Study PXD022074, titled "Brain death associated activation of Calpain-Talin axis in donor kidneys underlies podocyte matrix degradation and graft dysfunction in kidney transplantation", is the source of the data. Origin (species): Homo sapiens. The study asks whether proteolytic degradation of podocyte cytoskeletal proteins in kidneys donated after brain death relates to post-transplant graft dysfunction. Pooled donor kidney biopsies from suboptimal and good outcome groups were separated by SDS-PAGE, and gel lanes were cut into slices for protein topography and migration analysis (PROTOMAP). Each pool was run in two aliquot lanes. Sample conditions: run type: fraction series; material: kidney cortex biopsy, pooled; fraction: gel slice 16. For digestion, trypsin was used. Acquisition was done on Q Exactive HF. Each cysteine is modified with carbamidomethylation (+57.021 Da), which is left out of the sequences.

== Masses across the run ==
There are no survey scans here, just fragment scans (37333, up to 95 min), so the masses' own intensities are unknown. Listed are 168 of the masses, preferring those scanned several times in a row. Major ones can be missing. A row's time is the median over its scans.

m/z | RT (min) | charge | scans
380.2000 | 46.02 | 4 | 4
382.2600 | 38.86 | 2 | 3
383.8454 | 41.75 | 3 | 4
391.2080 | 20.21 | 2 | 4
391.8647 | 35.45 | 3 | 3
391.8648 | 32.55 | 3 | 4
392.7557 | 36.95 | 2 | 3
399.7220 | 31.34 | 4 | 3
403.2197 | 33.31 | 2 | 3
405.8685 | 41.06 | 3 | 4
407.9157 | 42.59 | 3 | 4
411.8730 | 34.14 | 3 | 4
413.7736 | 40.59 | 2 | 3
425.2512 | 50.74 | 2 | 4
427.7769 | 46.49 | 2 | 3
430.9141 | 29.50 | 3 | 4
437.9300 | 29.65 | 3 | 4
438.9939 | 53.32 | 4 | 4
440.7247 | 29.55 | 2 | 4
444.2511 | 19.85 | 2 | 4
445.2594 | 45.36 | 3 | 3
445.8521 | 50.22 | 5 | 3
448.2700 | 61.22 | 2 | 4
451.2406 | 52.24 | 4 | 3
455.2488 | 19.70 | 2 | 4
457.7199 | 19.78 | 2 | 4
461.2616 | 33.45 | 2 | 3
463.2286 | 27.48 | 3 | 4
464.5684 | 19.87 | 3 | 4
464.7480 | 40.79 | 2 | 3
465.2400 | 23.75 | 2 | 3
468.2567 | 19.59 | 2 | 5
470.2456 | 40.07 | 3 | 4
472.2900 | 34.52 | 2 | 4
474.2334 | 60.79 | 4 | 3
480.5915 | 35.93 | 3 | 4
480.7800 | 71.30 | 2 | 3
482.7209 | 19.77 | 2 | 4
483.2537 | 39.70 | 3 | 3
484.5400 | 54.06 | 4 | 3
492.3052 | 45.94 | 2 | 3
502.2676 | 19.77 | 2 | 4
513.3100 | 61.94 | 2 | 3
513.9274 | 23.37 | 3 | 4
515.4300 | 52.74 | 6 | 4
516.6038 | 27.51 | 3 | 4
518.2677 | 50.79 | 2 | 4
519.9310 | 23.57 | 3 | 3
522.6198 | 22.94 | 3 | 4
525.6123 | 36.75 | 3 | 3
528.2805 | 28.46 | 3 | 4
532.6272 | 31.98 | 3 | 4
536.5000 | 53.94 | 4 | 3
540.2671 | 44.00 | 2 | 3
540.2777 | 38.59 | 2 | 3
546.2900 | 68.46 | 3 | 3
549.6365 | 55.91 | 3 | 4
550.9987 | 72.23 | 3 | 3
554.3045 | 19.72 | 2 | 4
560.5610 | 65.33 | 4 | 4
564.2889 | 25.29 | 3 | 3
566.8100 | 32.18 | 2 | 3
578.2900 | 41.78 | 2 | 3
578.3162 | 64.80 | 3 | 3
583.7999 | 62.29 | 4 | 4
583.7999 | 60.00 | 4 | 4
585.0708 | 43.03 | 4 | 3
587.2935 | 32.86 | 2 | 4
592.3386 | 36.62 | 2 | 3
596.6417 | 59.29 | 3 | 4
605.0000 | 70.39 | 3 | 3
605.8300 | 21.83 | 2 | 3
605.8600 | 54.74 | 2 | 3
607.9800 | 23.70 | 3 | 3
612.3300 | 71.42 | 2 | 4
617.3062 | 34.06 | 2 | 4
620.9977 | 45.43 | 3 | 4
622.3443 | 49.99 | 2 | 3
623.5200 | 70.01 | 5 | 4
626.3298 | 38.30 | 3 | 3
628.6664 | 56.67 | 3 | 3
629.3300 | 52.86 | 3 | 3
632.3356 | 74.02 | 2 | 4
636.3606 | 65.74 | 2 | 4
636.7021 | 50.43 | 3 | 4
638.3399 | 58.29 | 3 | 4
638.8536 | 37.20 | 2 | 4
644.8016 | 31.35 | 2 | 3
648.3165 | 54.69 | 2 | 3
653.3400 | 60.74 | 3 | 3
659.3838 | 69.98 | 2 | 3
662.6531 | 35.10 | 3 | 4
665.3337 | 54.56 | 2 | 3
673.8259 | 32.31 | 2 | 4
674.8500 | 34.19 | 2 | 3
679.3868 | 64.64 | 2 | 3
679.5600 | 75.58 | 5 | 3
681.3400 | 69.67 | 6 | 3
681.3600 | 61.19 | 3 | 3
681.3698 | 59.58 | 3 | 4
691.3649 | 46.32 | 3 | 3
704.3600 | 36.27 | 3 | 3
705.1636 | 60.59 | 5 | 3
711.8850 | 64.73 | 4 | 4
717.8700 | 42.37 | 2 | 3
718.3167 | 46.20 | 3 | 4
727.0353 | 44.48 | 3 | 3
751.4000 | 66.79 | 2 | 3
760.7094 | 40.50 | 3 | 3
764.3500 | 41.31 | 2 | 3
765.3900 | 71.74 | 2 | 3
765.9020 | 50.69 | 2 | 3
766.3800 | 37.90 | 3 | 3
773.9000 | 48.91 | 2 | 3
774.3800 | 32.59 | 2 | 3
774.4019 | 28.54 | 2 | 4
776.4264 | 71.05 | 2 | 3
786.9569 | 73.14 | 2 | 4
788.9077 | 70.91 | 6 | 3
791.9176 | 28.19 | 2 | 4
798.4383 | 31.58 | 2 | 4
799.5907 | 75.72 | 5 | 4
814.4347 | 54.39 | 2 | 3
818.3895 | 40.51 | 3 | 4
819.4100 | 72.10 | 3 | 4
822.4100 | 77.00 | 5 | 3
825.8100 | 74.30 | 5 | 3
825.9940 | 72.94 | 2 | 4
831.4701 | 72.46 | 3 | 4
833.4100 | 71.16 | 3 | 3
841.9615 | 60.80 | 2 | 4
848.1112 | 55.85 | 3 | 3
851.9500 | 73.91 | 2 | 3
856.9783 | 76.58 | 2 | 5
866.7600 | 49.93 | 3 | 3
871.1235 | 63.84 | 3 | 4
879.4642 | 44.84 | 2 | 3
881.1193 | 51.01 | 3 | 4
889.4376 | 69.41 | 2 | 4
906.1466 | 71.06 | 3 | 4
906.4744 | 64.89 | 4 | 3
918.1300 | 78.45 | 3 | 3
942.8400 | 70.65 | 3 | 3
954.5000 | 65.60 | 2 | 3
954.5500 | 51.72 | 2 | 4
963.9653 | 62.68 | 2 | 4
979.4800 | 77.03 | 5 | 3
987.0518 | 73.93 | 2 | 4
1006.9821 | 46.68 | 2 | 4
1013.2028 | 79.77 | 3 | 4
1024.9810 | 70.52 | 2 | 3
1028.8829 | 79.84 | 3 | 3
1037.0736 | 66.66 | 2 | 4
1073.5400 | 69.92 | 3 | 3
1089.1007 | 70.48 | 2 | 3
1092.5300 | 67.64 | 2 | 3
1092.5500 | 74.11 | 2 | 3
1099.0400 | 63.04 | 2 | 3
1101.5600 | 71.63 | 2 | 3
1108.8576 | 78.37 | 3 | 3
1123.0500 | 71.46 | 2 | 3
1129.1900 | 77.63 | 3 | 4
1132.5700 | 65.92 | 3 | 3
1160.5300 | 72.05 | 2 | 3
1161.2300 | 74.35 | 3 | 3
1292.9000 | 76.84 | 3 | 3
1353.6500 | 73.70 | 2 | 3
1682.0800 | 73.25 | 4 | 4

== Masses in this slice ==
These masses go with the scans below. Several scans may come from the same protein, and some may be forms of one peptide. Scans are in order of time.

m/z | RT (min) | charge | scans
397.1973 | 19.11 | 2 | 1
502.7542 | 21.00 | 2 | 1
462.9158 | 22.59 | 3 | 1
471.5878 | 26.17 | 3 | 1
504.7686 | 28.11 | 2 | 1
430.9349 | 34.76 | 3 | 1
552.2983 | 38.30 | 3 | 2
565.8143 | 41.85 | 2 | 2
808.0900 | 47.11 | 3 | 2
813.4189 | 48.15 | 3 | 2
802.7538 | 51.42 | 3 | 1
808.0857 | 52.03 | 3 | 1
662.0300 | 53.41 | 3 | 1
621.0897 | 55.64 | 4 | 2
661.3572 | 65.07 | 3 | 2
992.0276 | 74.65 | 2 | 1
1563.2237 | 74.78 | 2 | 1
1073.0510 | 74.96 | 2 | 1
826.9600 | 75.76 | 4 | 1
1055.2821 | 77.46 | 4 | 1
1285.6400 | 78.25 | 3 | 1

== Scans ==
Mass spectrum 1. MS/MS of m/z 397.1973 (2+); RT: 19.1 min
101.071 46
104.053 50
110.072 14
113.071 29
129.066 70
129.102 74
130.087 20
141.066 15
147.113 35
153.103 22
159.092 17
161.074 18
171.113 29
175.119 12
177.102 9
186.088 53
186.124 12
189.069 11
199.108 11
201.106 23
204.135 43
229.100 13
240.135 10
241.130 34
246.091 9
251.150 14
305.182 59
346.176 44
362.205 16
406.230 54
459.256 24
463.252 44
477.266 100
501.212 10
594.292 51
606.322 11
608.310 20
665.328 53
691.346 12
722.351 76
Fragment ions: a2 at 101.071; immonium M at 104.053; b2 at 129.066; y1-H2O at 129.102; y1-NH3 at 130.087; y1 at 147.113; int GM-CO at 161.074; b3 at 186.088; y2-H2O at 186.124; int GM at 189.069; y2 at 204.135; int GGM at 246.091; y3 at 305.182; y4 at 406.230; y5-H2O at 459.256; y5 at 477.266; y6 at 608.310; y7 at 665.328; y8 at 722.351
First choice: AGGMATTGK (confident, 99%)

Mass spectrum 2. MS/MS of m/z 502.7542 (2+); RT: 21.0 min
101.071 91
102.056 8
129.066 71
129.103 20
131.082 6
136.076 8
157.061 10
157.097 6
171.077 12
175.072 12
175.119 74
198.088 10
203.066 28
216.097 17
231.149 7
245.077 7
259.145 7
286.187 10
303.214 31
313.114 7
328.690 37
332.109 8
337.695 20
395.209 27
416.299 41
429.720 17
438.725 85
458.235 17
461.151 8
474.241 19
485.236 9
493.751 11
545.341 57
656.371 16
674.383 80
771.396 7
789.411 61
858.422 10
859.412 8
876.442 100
Fragment ions: a2 at 101.071; immonium E at 102.056; b2 at 129.066; int SD-CO at 175.072; y1 at 175.119; b3-H2O at 198.088; int SD at 203.066; b3 at 216.097; int DE at 245.077; y2-NH3 at 286.187; y2 at 303.214; b4-H2O at 313.114; y5-H2O 2+ at 328.690; int SDE at 332.109; y5 2+ at 337.695; y6 2+ at 395.209; y3 at 416.299; y7-H2O 2+ at 429.720; y7 2+ at 438.725; int SDEE at 461.151; y8 2+ at 474.241; prec-H2O 2+ at 493.751; y4 at 545.341; y5-H2O at 656.371; y5 at 674.383; y6-H2O at 771.396; y6 at 789.411; y7-NH3 at 859.412; y7 at 876.442
First choice: GASDEEIKR (confident, 99%)

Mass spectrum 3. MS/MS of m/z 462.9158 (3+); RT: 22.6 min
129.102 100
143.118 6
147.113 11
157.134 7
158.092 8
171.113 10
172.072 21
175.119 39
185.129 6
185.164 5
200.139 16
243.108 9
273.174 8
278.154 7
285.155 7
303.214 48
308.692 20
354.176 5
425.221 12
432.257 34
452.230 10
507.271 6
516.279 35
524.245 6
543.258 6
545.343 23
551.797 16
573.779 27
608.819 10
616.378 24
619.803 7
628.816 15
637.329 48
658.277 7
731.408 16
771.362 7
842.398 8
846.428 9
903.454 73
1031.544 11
Fragment ions: a2 at 143.118; int AL-CO at 157.134; y1-NH3 at 158.092; b2 at 171.113; int GN at 172.072; y1 at 175.119; int AL at 185.129; int AK at 200.139; int GNA at 243.108; y4 2+ at 273.174; b3 at 285.155; y2 at 303.214; y5 2+ at 308.692; y12 3+ at 425.221; y3 at 432.257; y8 2+ at 452.230; y9-H2O 2+ at 507.271; y9 2+ at 516.279; y4 at 545.343; y10 2+ at 551.797; y11 2+ at 608.819; y5 at 616.378; y12-NH3 2+ at 628.816; y12 2+ at 637.329; y6 at 731.408; b8 at 771.362; b9 at 842.398; y7 at 846.428; y8 at 903.454; y9 at 1031.544
First choice: IGNAKGDDALEKR (confident, 99%)

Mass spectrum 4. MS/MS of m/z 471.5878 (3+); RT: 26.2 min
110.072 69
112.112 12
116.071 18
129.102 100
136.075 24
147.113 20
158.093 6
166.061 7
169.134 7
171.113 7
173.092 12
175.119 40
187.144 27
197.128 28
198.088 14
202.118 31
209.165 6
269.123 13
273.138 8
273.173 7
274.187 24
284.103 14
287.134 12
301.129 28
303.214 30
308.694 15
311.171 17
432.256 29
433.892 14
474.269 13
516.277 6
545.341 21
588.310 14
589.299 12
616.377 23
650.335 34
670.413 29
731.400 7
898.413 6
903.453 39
Relative to scan 3, the neutral mass is about 26.02 Da heavier. Recurring here: scan 3's y3, y4, y4 2+, y5, y5 2+, y6, y8 and y9 2+. Moved by the same mass: scan 3's b2 to 197.128, b3 to 311.171.
Fragment ions: a1 at 112.112; y1-NH3 at 158.093; a2 at 169.134; y1 at 175.119; b2 at 197.128; y4 2+ at 273.173; y2 at 303.214; y5 2+ at 308.694; b3 at 311.171; y3 at 432.256; y9 2+ at 516.277; y4 at 545.341; y5 at 616.377; y6 at 731.400; y8 at 903.453
First choice: (+26)-IGNAKGDDALEKR (likely, 70%)

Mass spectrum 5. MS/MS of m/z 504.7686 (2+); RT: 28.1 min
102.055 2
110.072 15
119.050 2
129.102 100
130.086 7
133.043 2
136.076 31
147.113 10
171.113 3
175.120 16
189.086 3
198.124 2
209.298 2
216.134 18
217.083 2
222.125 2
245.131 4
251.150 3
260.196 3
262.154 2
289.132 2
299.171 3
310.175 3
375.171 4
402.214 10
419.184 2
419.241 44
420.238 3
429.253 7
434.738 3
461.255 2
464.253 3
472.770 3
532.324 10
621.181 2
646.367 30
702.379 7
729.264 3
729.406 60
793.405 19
Fragment ions: y1 at 175.120; b2-H2O at 198.124; b2 at 216.134; b3-CH4SO at 299.171; int M(ox)NI at 375.171; y3-NH3 at 402.214; y3 at 419.241; y7-CH4SO 2+ at 429.253; y7 2+ at 461.255; prec-CH4SO 2+ at 472.770; y4 at 532.324; y5 at 646.367; y6-CH4SO at 729.406; y6 at 793.405
First choice: SKM(ox)NIPFR (confident, 99%)

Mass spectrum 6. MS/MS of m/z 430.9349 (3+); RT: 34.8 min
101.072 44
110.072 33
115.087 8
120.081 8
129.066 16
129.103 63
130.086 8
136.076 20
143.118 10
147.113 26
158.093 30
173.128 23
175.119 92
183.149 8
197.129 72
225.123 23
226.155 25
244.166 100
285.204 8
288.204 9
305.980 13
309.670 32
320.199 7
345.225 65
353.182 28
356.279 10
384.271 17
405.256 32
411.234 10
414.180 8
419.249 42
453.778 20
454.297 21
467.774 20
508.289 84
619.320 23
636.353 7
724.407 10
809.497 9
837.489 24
Fragment ions: y1-H2O at 129.103; y1-NH3 at 130.086; y1 at 147.113; y2-H2O at 226.155; y2 at 244.166; b2 at 285.204; a3 at 356.279; b3 at 384.271; b8 2+ at 419.249; y4 at 454.297; b9 2+ at 467.774; b7 at 724.407; a8 at 809.497; b8 at 837.489
First choice: RKVPGEGLPLPK (confident, 99%)

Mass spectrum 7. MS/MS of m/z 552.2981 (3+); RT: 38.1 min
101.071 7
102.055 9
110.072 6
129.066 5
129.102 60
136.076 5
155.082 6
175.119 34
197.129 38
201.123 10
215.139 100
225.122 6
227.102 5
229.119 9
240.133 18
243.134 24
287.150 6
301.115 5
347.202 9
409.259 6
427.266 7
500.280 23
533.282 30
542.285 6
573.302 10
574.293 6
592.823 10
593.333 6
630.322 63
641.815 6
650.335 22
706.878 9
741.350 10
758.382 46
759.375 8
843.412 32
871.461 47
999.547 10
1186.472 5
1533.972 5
Fragment ions: immonium Q at 101.071; a1 at 102.055; int GP at 155.082; y1 at 175.119; int LN(deam)-CO at 201.123; a2 at 215.139; b2-H2O at 225.122; int PE at 227.102; int LN(deam) at 229.119; b2 at 243.134; y5 2+ at 287.150; int N(deam)GQ at 301.115; y3 at 347.202; int GQKL at 427.266; y9 2+ at 500.280; b10-NH3 2+ at 533.282; y5 at 573.302; y11 2+ at 592.823; y6 at 630.322; y12-NH3 2+ at 641.815; y12 2+ at 650.335; y13 2+ at 706.878; y7-NH3 at 741.350; y7 at 758.382; y8 at 871.461; y9 at 999.547
First choice: ELLN(deam)GQKLQGPETAR (probable, 90%)

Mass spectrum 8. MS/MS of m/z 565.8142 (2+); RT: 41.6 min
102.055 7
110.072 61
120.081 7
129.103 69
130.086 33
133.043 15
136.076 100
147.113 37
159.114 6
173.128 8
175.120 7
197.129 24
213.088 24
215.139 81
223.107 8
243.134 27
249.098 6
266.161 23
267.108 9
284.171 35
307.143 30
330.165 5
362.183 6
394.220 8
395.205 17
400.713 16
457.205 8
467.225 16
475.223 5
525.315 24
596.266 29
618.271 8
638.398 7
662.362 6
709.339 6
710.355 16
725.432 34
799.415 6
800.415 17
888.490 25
Fragment ions: a1 at 102.055; immonium H at 110.072; y1-H2O at 129.103; y1-NH3 at 130.086; immonium Y at 136.076; y1 at 147.113; a2 at 215.139; b2 at 243.134; y2-H2O at 266.161; y2 at 284.171; y3-H2O at 394.220; y3-NH3 at 395.205; b4-H2O at 475.223; y4 at 525.315; y5 at 638.398; y6 at 725.432; y7 at 888.490
First choice: ELYSILQHK (confident, 99%)

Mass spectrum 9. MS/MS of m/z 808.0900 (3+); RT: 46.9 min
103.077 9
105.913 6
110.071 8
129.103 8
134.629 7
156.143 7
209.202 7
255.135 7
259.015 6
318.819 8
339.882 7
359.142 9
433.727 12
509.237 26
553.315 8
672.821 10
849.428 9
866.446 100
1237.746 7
Fragment ions: immonium H at 110.071; b4 at 359.142; y7 2+ at 433.727; b11 2+ at 509.237; y4 at 553.315; b14 2+ at 672.821; y7-NH3 at 849.428; y7 at 866.446
First choice: (+26)-AGGM(ox)ATTGKEAVLDVIPTDIHQR (unlikely, 35%)

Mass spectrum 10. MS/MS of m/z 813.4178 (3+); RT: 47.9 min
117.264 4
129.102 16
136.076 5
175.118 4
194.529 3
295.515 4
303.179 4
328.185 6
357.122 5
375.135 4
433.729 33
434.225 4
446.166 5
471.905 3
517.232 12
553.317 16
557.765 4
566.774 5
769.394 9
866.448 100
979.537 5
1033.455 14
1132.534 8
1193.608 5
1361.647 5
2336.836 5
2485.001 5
Fragment ions: y1 at 175.118; y2 at 303.179; int VLD at 328.185; b4-H2O at 357.122; b4 at 375.135; y7 2+ at 433.729; b5 at 446.166; b11 2+ at 517.232; y4 at 553.317; b12-H2O 2+ at 557.765; b12 2+ at 566.774; y6 at 769.394; y7 at 866.448; y8 at 979.537; b11 at 1033.455; b12 at 1132.534; y10 at 1193.608
First choice: (ac)-AGGM(ox)ATTGKEAVLDVIPTDIHQR (likely, 80%)

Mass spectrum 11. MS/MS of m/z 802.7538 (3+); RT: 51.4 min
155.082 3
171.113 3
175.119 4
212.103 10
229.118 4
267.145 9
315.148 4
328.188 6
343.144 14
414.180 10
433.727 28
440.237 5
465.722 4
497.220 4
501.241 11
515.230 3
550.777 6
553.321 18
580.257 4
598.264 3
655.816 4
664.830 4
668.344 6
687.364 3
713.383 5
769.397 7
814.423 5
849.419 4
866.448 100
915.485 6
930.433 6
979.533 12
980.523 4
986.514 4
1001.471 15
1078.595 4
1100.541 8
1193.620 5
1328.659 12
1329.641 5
Fragment ions: b2 at 155.082; int AV at 171.113; y1 at 175.119; b3 at 212.103; int LD at 229.118; a4 at 315.148; int VLD at 328.188; b4 at 343.144; b5 at 414.180; y7 2+ at 433.727; y3 at 440.237; b10 2+ at 465.722; b6-H2O at 497.220; b11 2+ at 501.241; b6 at 515.230; b12 2+ at 550.777; y4 at 553.321; b7-H2O at 598.264; b14 2+ at 664.830; y5 at 668.344; y6 at 769.397; y7-NH3 at 849.419; y7 at 866.448; b10 at 930.433; y8 at 979.533; b11 at 1001.471; y9 at 1078.595; b12 at 1100.541; y10 at 1193.620; b14 at 1328.659
First choice: (+26)-AGGMATTGKEAVLDVIPTDIHQR (probable, 85%)

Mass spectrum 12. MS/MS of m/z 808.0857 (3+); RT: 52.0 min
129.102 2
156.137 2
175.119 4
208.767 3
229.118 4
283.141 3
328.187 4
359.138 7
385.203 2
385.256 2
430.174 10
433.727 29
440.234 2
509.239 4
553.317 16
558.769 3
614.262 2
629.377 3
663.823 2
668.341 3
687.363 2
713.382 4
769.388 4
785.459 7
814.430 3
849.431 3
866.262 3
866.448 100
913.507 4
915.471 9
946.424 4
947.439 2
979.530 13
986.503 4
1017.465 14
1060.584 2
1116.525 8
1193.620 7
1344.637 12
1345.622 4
Against scan 11, this peptide measures about 16.00 Da heavier. Recurring here: that scan's y3, y4, y5, y6, y7, y7 2+, y8 and y10. Moved by the same mass, divided by the ion's charge: scan 11's b4 to 359.138, b5 to 430.174, b10 to 946.424, b11 to 1017.465, b11 2+ to 509.239.
Fragment ions: y1 at 175.119; int LD at 229.118; int VLD at 328.187; b4 at 359.138; y6 2+ at 385.203; b5 at 430.174; y7 2+ at 433.727; y3 at 440.234; b11 2+ at 509.239; y4 at 553.317; b12 2+ at 558.769; b7-H2O at 614.262; b14-H2O 2+ at 663.823; y5 at 668.341; y6 at 769.388; y7-NH3 at 849.431; y7 at 866.448; b10 at 946.424; y8 at 979.530; b11 at 1017.465; y9-H2O at 1060.584; b12 at 1116.525; y10 at 1193.620; b14 at 1344.637
First choice: (ac)-AGGMATTGKEAVLDVIPTDIHQR (likely, 80%)

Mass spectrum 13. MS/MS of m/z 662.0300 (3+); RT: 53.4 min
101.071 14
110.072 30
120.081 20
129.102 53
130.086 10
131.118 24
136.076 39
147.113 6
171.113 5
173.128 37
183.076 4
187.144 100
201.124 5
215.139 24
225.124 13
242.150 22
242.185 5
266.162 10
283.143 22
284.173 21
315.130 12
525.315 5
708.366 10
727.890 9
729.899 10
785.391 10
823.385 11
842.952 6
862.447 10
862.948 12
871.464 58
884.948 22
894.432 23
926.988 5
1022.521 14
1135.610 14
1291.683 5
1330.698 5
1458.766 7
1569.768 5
Fragment ions: immonium Q at 101.071; immonium H at 110.072; y1-H2O at 129.102; y1-NH3 at 130.086; immonium Y at 136.076; y1 at 147.113; b2-NH3 at 225.124; b2 at 242.150; y2-H2O at 266.162; y2 at 284.173; y4 at 525.315; y12 2+ at 729.899; y14 2+ at 842.952; y15-H2O 2+ at 862.447; y15-NH3 2+ at 862.948; y15 2+ at 871.464; y16-NH3 2+ at 926.988; b13 at 1458.766
First choice: LQGPETARELYSILQHK with an M+1 precursor (probable, 90%)

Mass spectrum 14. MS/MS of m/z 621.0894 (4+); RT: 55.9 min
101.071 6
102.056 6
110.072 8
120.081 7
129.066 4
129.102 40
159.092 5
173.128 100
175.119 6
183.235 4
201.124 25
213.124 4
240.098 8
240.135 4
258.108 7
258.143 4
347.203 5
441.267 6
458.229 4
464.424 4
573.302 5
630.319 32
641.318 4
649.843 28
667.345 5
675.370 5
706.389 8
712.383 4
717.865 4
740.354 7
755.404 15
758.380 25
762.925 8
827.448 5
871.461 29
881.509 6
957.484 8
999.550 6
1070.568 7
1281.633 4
Compared with scan 7, this peptide measures about 826.46 Da heavier. Recurring here: that scan's y1, y3, y5, y6, y7, y8 and y9.
Fragment ions: immonium Q at 101.071; immonium E at 102.056; a2 at 173.128; y1 at 175.119; b2 at 201.124; int EQ-H2O at 240.098; int EK-H2O at 240.135; int EQ at 258.108; int EK at 258.143; y3 at 347.203; b4 at 458.229; y5 at 573.302; y6 at 630.319; y12 2+ at 649.843; y18 3+ at 675.370; y13 2+ at 706.389; b19 3+ at 712.383; y7 at 758.380; y14 2+ at 762.925; y15 2+ at 827.448; y8 at 871.461; b8 at 957.484; y9 at 999.550; b9 at 1070.568; y12-NH3 at 1281.633
First choice: SIEQLEKELLNGQKLQGPETAR (confident, 99%)

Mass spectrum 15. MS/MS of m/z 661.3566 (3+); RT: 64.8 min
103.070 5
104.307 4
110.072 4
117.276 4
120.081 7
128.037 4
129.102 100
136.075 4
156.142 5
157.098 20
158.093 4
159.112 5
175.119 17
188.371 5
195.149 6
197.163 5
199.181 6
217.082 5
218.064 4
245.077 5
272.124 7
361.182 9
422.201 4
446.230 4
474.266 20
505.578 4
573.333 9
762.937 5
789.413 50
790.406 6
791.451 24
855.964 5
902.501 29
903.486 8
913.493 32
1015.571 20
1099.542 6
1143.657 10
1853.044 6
Fragment ions: a2 at 129.102; b2 at 157.098; y1-NH3 at 158.093; y1 at 175.119; int SE at 217.082; int DE at 245.077; b3 at 272.124; y3 at 361.182; y4 at 474.266; y5 at 573.333; y14 2+ at 762.937; y7 at 789.413; y15 2+ at 791.451; y16 2+ at 855.964; y8 at 902.501; y17 2+ at 913.493; y9 at 1015.571; y10 at 1143.657
First choice: GVDEGPNGLKLISEVIGER (confident, 99%)

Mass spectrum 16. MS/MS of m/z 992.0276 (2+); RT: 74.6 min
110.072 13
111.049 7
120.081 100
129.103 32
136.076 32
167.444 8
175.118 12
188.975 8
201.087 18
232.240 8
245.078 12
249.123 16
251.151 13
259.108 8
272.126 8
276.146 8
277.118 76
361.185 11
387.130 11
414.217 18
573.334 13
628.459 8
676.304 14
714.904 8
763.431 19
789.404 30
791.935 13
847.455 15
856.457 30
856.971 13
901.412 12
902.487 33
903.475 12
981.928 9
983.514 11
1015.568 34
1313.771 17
Relative to scan 15, the neutral mass is about 0.99 Da heavier. The peaks in common include that scan's b3, y1, y3, y5, y7, y8 and y9. Moved by the same mass, divided by the ion's charge: that scan's y14 2+ to 763.431, y15 2+ to 791.935, y16 2+ to 856.457.
Fragment ions: a2 at 129.103; y1 at 175.118; int DE at 245.078; b3 at 272.126; y3 at 361.185; y5 at 573.334; y13 2+ at 714.904; y14 2+ at 763.431; y7 at 789.404; y15 2+ at 791.935; y16-H2O 2+ at 847.455; y16 2+ at 856.457; y8 at 902.487; prec-NH3 2+ at 983.514; y9 at 1015.568; y12 at 1313.771
First choice: GVDEGPN(deam)GLKLISEVIGER (confident, 99%)

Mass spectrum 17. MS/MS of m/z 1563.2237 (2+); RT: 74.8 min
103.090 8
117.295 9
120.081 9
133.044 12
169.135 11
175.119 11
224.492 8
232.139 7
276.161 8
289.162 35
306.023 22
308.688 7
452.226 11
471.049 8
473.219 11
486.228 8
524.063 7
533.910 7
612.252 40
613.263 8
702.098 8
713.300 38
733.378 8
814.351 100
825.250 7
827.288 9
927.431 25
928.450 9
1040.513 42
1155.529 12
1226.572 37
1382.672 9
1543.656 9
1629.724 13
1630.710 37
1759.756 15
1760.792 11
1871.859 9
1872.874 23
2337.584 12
Fragment ions: immonium F at 120.081; immonium C(cam) at 133.044; y1 at 175.119; y2 at 232.139; y3 at 289.162; y4 at 452.226; y5 at 612.252; y6 at 713.300; y7 at 814.351; y8 at 927.431; y9 at 1040.513; y10 at 1155.529; y11 at 1226.572; y13 at 1382.672; y15 at 1629.724; y17 at 1871.859
First choice: LFCSGPVSSATFLESCGVADLITTCYGGR (confident, 99%)

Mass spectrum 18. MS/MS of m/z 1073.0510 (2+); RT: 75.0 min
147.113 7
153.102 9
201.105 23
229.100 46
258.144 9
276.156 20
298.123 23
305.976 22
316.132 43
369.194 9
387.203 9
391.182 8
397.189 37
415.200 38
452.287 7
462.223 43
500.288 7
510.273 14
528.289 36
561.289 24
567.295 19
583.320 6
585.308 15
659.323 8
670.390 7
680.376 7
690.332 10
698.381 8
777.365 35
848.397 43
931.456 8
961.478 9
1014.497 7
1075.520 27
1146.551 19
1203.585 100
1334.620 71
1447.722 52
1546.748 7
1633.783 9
Fragment ions: y1 at 147.113; b2-H2O at 153.102; int PM-CO at 201.105; int PM at 229.100; y2-H2O at 258.144; y2 at 276.156; int PMS-H2O at 298.123; int PMS at 316.132; y3 at 391.182; int PMSV at 415.200; y4 at 462.223; y5 at 561.289; int PMSVLM at 659.323; b7-H2O at 680.376; y6 at 690.332; b7 at 698.381; y7 at 777.365; y8 at 848.397; y18 2+ at 931.456; y9 at 961.478; y10 at 1075.520; y11 at 1146.551; y12 at 1203.585; y13 at 1334.620; y14 at 1447.722; y15 at 1546.748; y16 at 1633.783
First choice: LGIPMSVLMGANIASEVADEK (confident, 99%)

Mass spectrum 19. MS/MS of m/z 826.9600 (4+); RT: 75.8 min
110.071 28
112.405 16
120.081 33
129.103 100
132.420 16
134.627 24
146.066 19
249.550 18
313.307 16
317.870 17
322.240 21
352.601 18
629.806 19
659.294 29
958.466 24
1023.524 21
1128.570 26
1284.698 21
Fragment ions: immonium H at 110.071; y5 at 659.294; y8 at 958.466; y18 2+ at 1023.524; y10 at 1128.570
First choice: LPHSVLLEIQKELLDYKGVGISVLEMSHR with an M+1 precursor (possible, 55%)

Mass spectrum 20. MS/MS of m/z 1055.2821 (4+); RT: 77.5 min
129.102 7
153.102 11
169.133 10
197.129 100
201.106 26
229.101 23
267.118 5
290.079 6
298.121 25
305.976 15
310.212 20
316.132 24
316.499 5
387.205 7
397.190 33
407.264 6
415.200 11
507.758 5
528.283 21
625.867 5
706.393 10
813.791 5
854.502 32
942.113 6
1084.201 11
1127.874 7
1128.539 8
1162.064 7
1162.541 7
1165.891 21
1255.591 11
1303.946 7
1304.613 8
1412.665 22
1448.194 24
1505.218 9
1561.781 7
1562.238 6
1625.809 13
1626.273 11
Fragment ions: y1-H2O at 129.102; a2 at 169.133; b2 at 197.129; int PM-CO at 201.106; int PM at 229.101; int CE at 290.079; int PMS-H2O at 298.121; b3 at 310.212; int PMS at 316.132; b4 at 407.264; int PMSV at 415.200; int PMSVL at 528.283; b7-H2O at 706.393; y8 at 854.502; y25 3+ at 942.113; y30 3+ at 1084.201; y31 3+ at 1127.874; y20 2+ at 1162.064; y25 2+ at 1412.665; y26 2+ at 1448.194; y28 2+ at 1561.781; y30 2+ at 1625.809
First choice: (+26)-LGIPMSVLMGANIASEVADEKFCETTIGCKDPAQGQLLK (possible, 40%)

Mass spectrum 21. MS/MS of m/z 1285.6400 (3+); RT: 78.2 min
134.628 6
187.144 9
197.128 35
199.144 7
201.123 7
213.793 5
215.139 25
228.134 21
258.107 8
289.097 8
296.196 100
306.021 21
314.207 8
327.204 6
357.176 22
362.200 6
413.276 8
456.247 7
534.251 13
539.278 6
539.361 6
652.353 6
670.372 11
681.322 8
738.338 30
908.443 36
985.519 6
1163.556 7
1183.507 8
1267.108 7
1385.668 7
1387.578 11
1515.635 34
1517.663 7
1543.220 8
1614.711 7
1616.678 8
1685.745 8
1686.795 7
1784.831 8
Fragment ions: a2 at 187.144; b2-H2O at 197.128; int VV at 199.144; int TV at 201.123; b2 at 215.139; int VQ at 228.134; int QE at 258.107; int CGA at 289.097; b3-H2O at 296.196; b3 at 314.207; int VVQ at 327.204; int VQE at 357.176; y3 at 362.200; b4 at 413.276; int VVQE at 456.247; y5 at 534.251; b6 at 670.372; y6 at 681.322; y7 at 738.338; y9 at 908.443; b9 at 985.519; y11 at 1183.507; y27 2+ at 1385.668; y13 at 1387.578; y15 at 1515.635; y30 2+ at 1543.220; y16 at 1614.711; y17 at 1685.745; y18 at 1784.831
First choice: ITVVQEVDTVEICGALKN(deam)VVAVGAGFCDGLGFGDNTK with an M+1 precursor (likely, 80%) / ITVVQEVDTVEICGALKNVVAVGAGFCDGLGFGDNTK with an M+2 precursor (unlikely, 10%)
Deamidation and a 13C precursor both add about 1 Da.

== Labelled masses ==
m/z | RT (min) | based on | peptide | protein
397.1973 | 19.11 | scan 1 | AGGMATTGK | FBP1
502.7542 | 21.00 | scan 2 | GASDEEIKR | DNAJB1
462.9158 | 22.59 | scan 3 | IGNAKGDDALEKR | PSAT1
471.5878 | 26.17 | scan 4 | (+26)-IGNAKGDDALEKR (uncertain) | PSAT1, if the peptide is right
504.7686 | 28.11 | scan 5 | SKM(ox)NIPFR | PSAT1
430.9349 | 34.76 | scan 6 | RKVPGEGLPLPK | DNAJB1
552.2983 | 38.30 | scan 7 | ELLN(deam)GQKLQGPETAR | GPD1
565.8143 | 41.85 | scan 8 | ELYSILQHK | GPD1
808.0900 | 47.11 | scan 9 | (+26)-AGGM(ox)ATTGKEAVLDVIPTDIHQR (only a guess) | FBP1, if the peptide is right
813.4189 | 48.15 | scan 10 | (ac)-AGGM(ox)ATTGKEAVLDVIPTDIHQR (uncertain) | FBP1, if the peptide is right
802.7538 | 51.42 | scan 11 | (+26)-AGGMATTGKEAVLDVIPTDIHQR | FBP1
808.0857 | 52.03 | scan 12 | (ac)-AGGMATTGKEAVLDVIPTDIHQR (uncertain) | FBP1, if the peptide is right
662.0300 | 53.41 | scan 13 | LQGPETARELYSILQHK with an M+1 precursor | GPD1
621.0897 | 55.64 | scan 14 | SIEQLEKELLNGQKLQGPETAR | GPD1
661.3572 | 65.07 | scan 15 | GVDEGPNGLKLISEVIGER | GPD1
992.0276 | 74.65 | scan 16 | GVDEGPN(deam)GLKLISEVIGER | GPD1
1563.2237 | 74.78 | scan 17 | LFCSGPVSSATFLESCGVADLITTCYGGR | GPD1
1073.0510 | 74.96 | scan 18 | LGIPMSVLMGANIASEVADEK | GPD1
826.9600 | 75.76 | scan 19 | LPHSVLLEIQKELLDYKGVGISVLEMSHR with an M+1 precursor (uncertain) | PSAT1, if the peptide is right
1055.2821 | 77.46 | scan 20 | (+26)-LGIPMSVLMGANIASEVADEKFCETTIGCKDPAQGQLLK (only a guess) | GPD1, if the peptide is right
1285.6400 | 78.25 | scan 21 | ITVVQEVDTVEICGALKN(deam)VVAVGAGFCDGLGFGDNTK with an M+1 precursor (uncertain) | GPD1

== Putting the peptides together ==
- Scans 1 and 11: 2 peptides of Fructose-1,6-bisphosphatase 1 (FBP1, P09467). These scans cover residues 292-314 of its 338 residues. Scans 9, 10 and 12 may belong here too.
- Scans 2 and 6: 2 peptides of DnaJ homolog subfamily B member 1 (DNAJB1, P25685). These scans cover residues 14-22 and 295-306 of its 340 residues.
- Scans 3 and 5: 2 peptides of Phosphoserine aminotransferase (PSAT1, Q9Y617). These scans cover residues 299-319 of its 370 residues. Scans 4 and 19 may belong here too.
- Scans 7, 8, 13, 14, 15, 16, 17, 18 and 21: 8 peptides of Glycerol-3-phosphate dehydrogenase [NAD(+)], cytoplasmic (GPD1, P21695). These scans cover residues 121-160, 188-224, 241-269 and 283-313 of its 349 residues. Scan 20 may belong here too.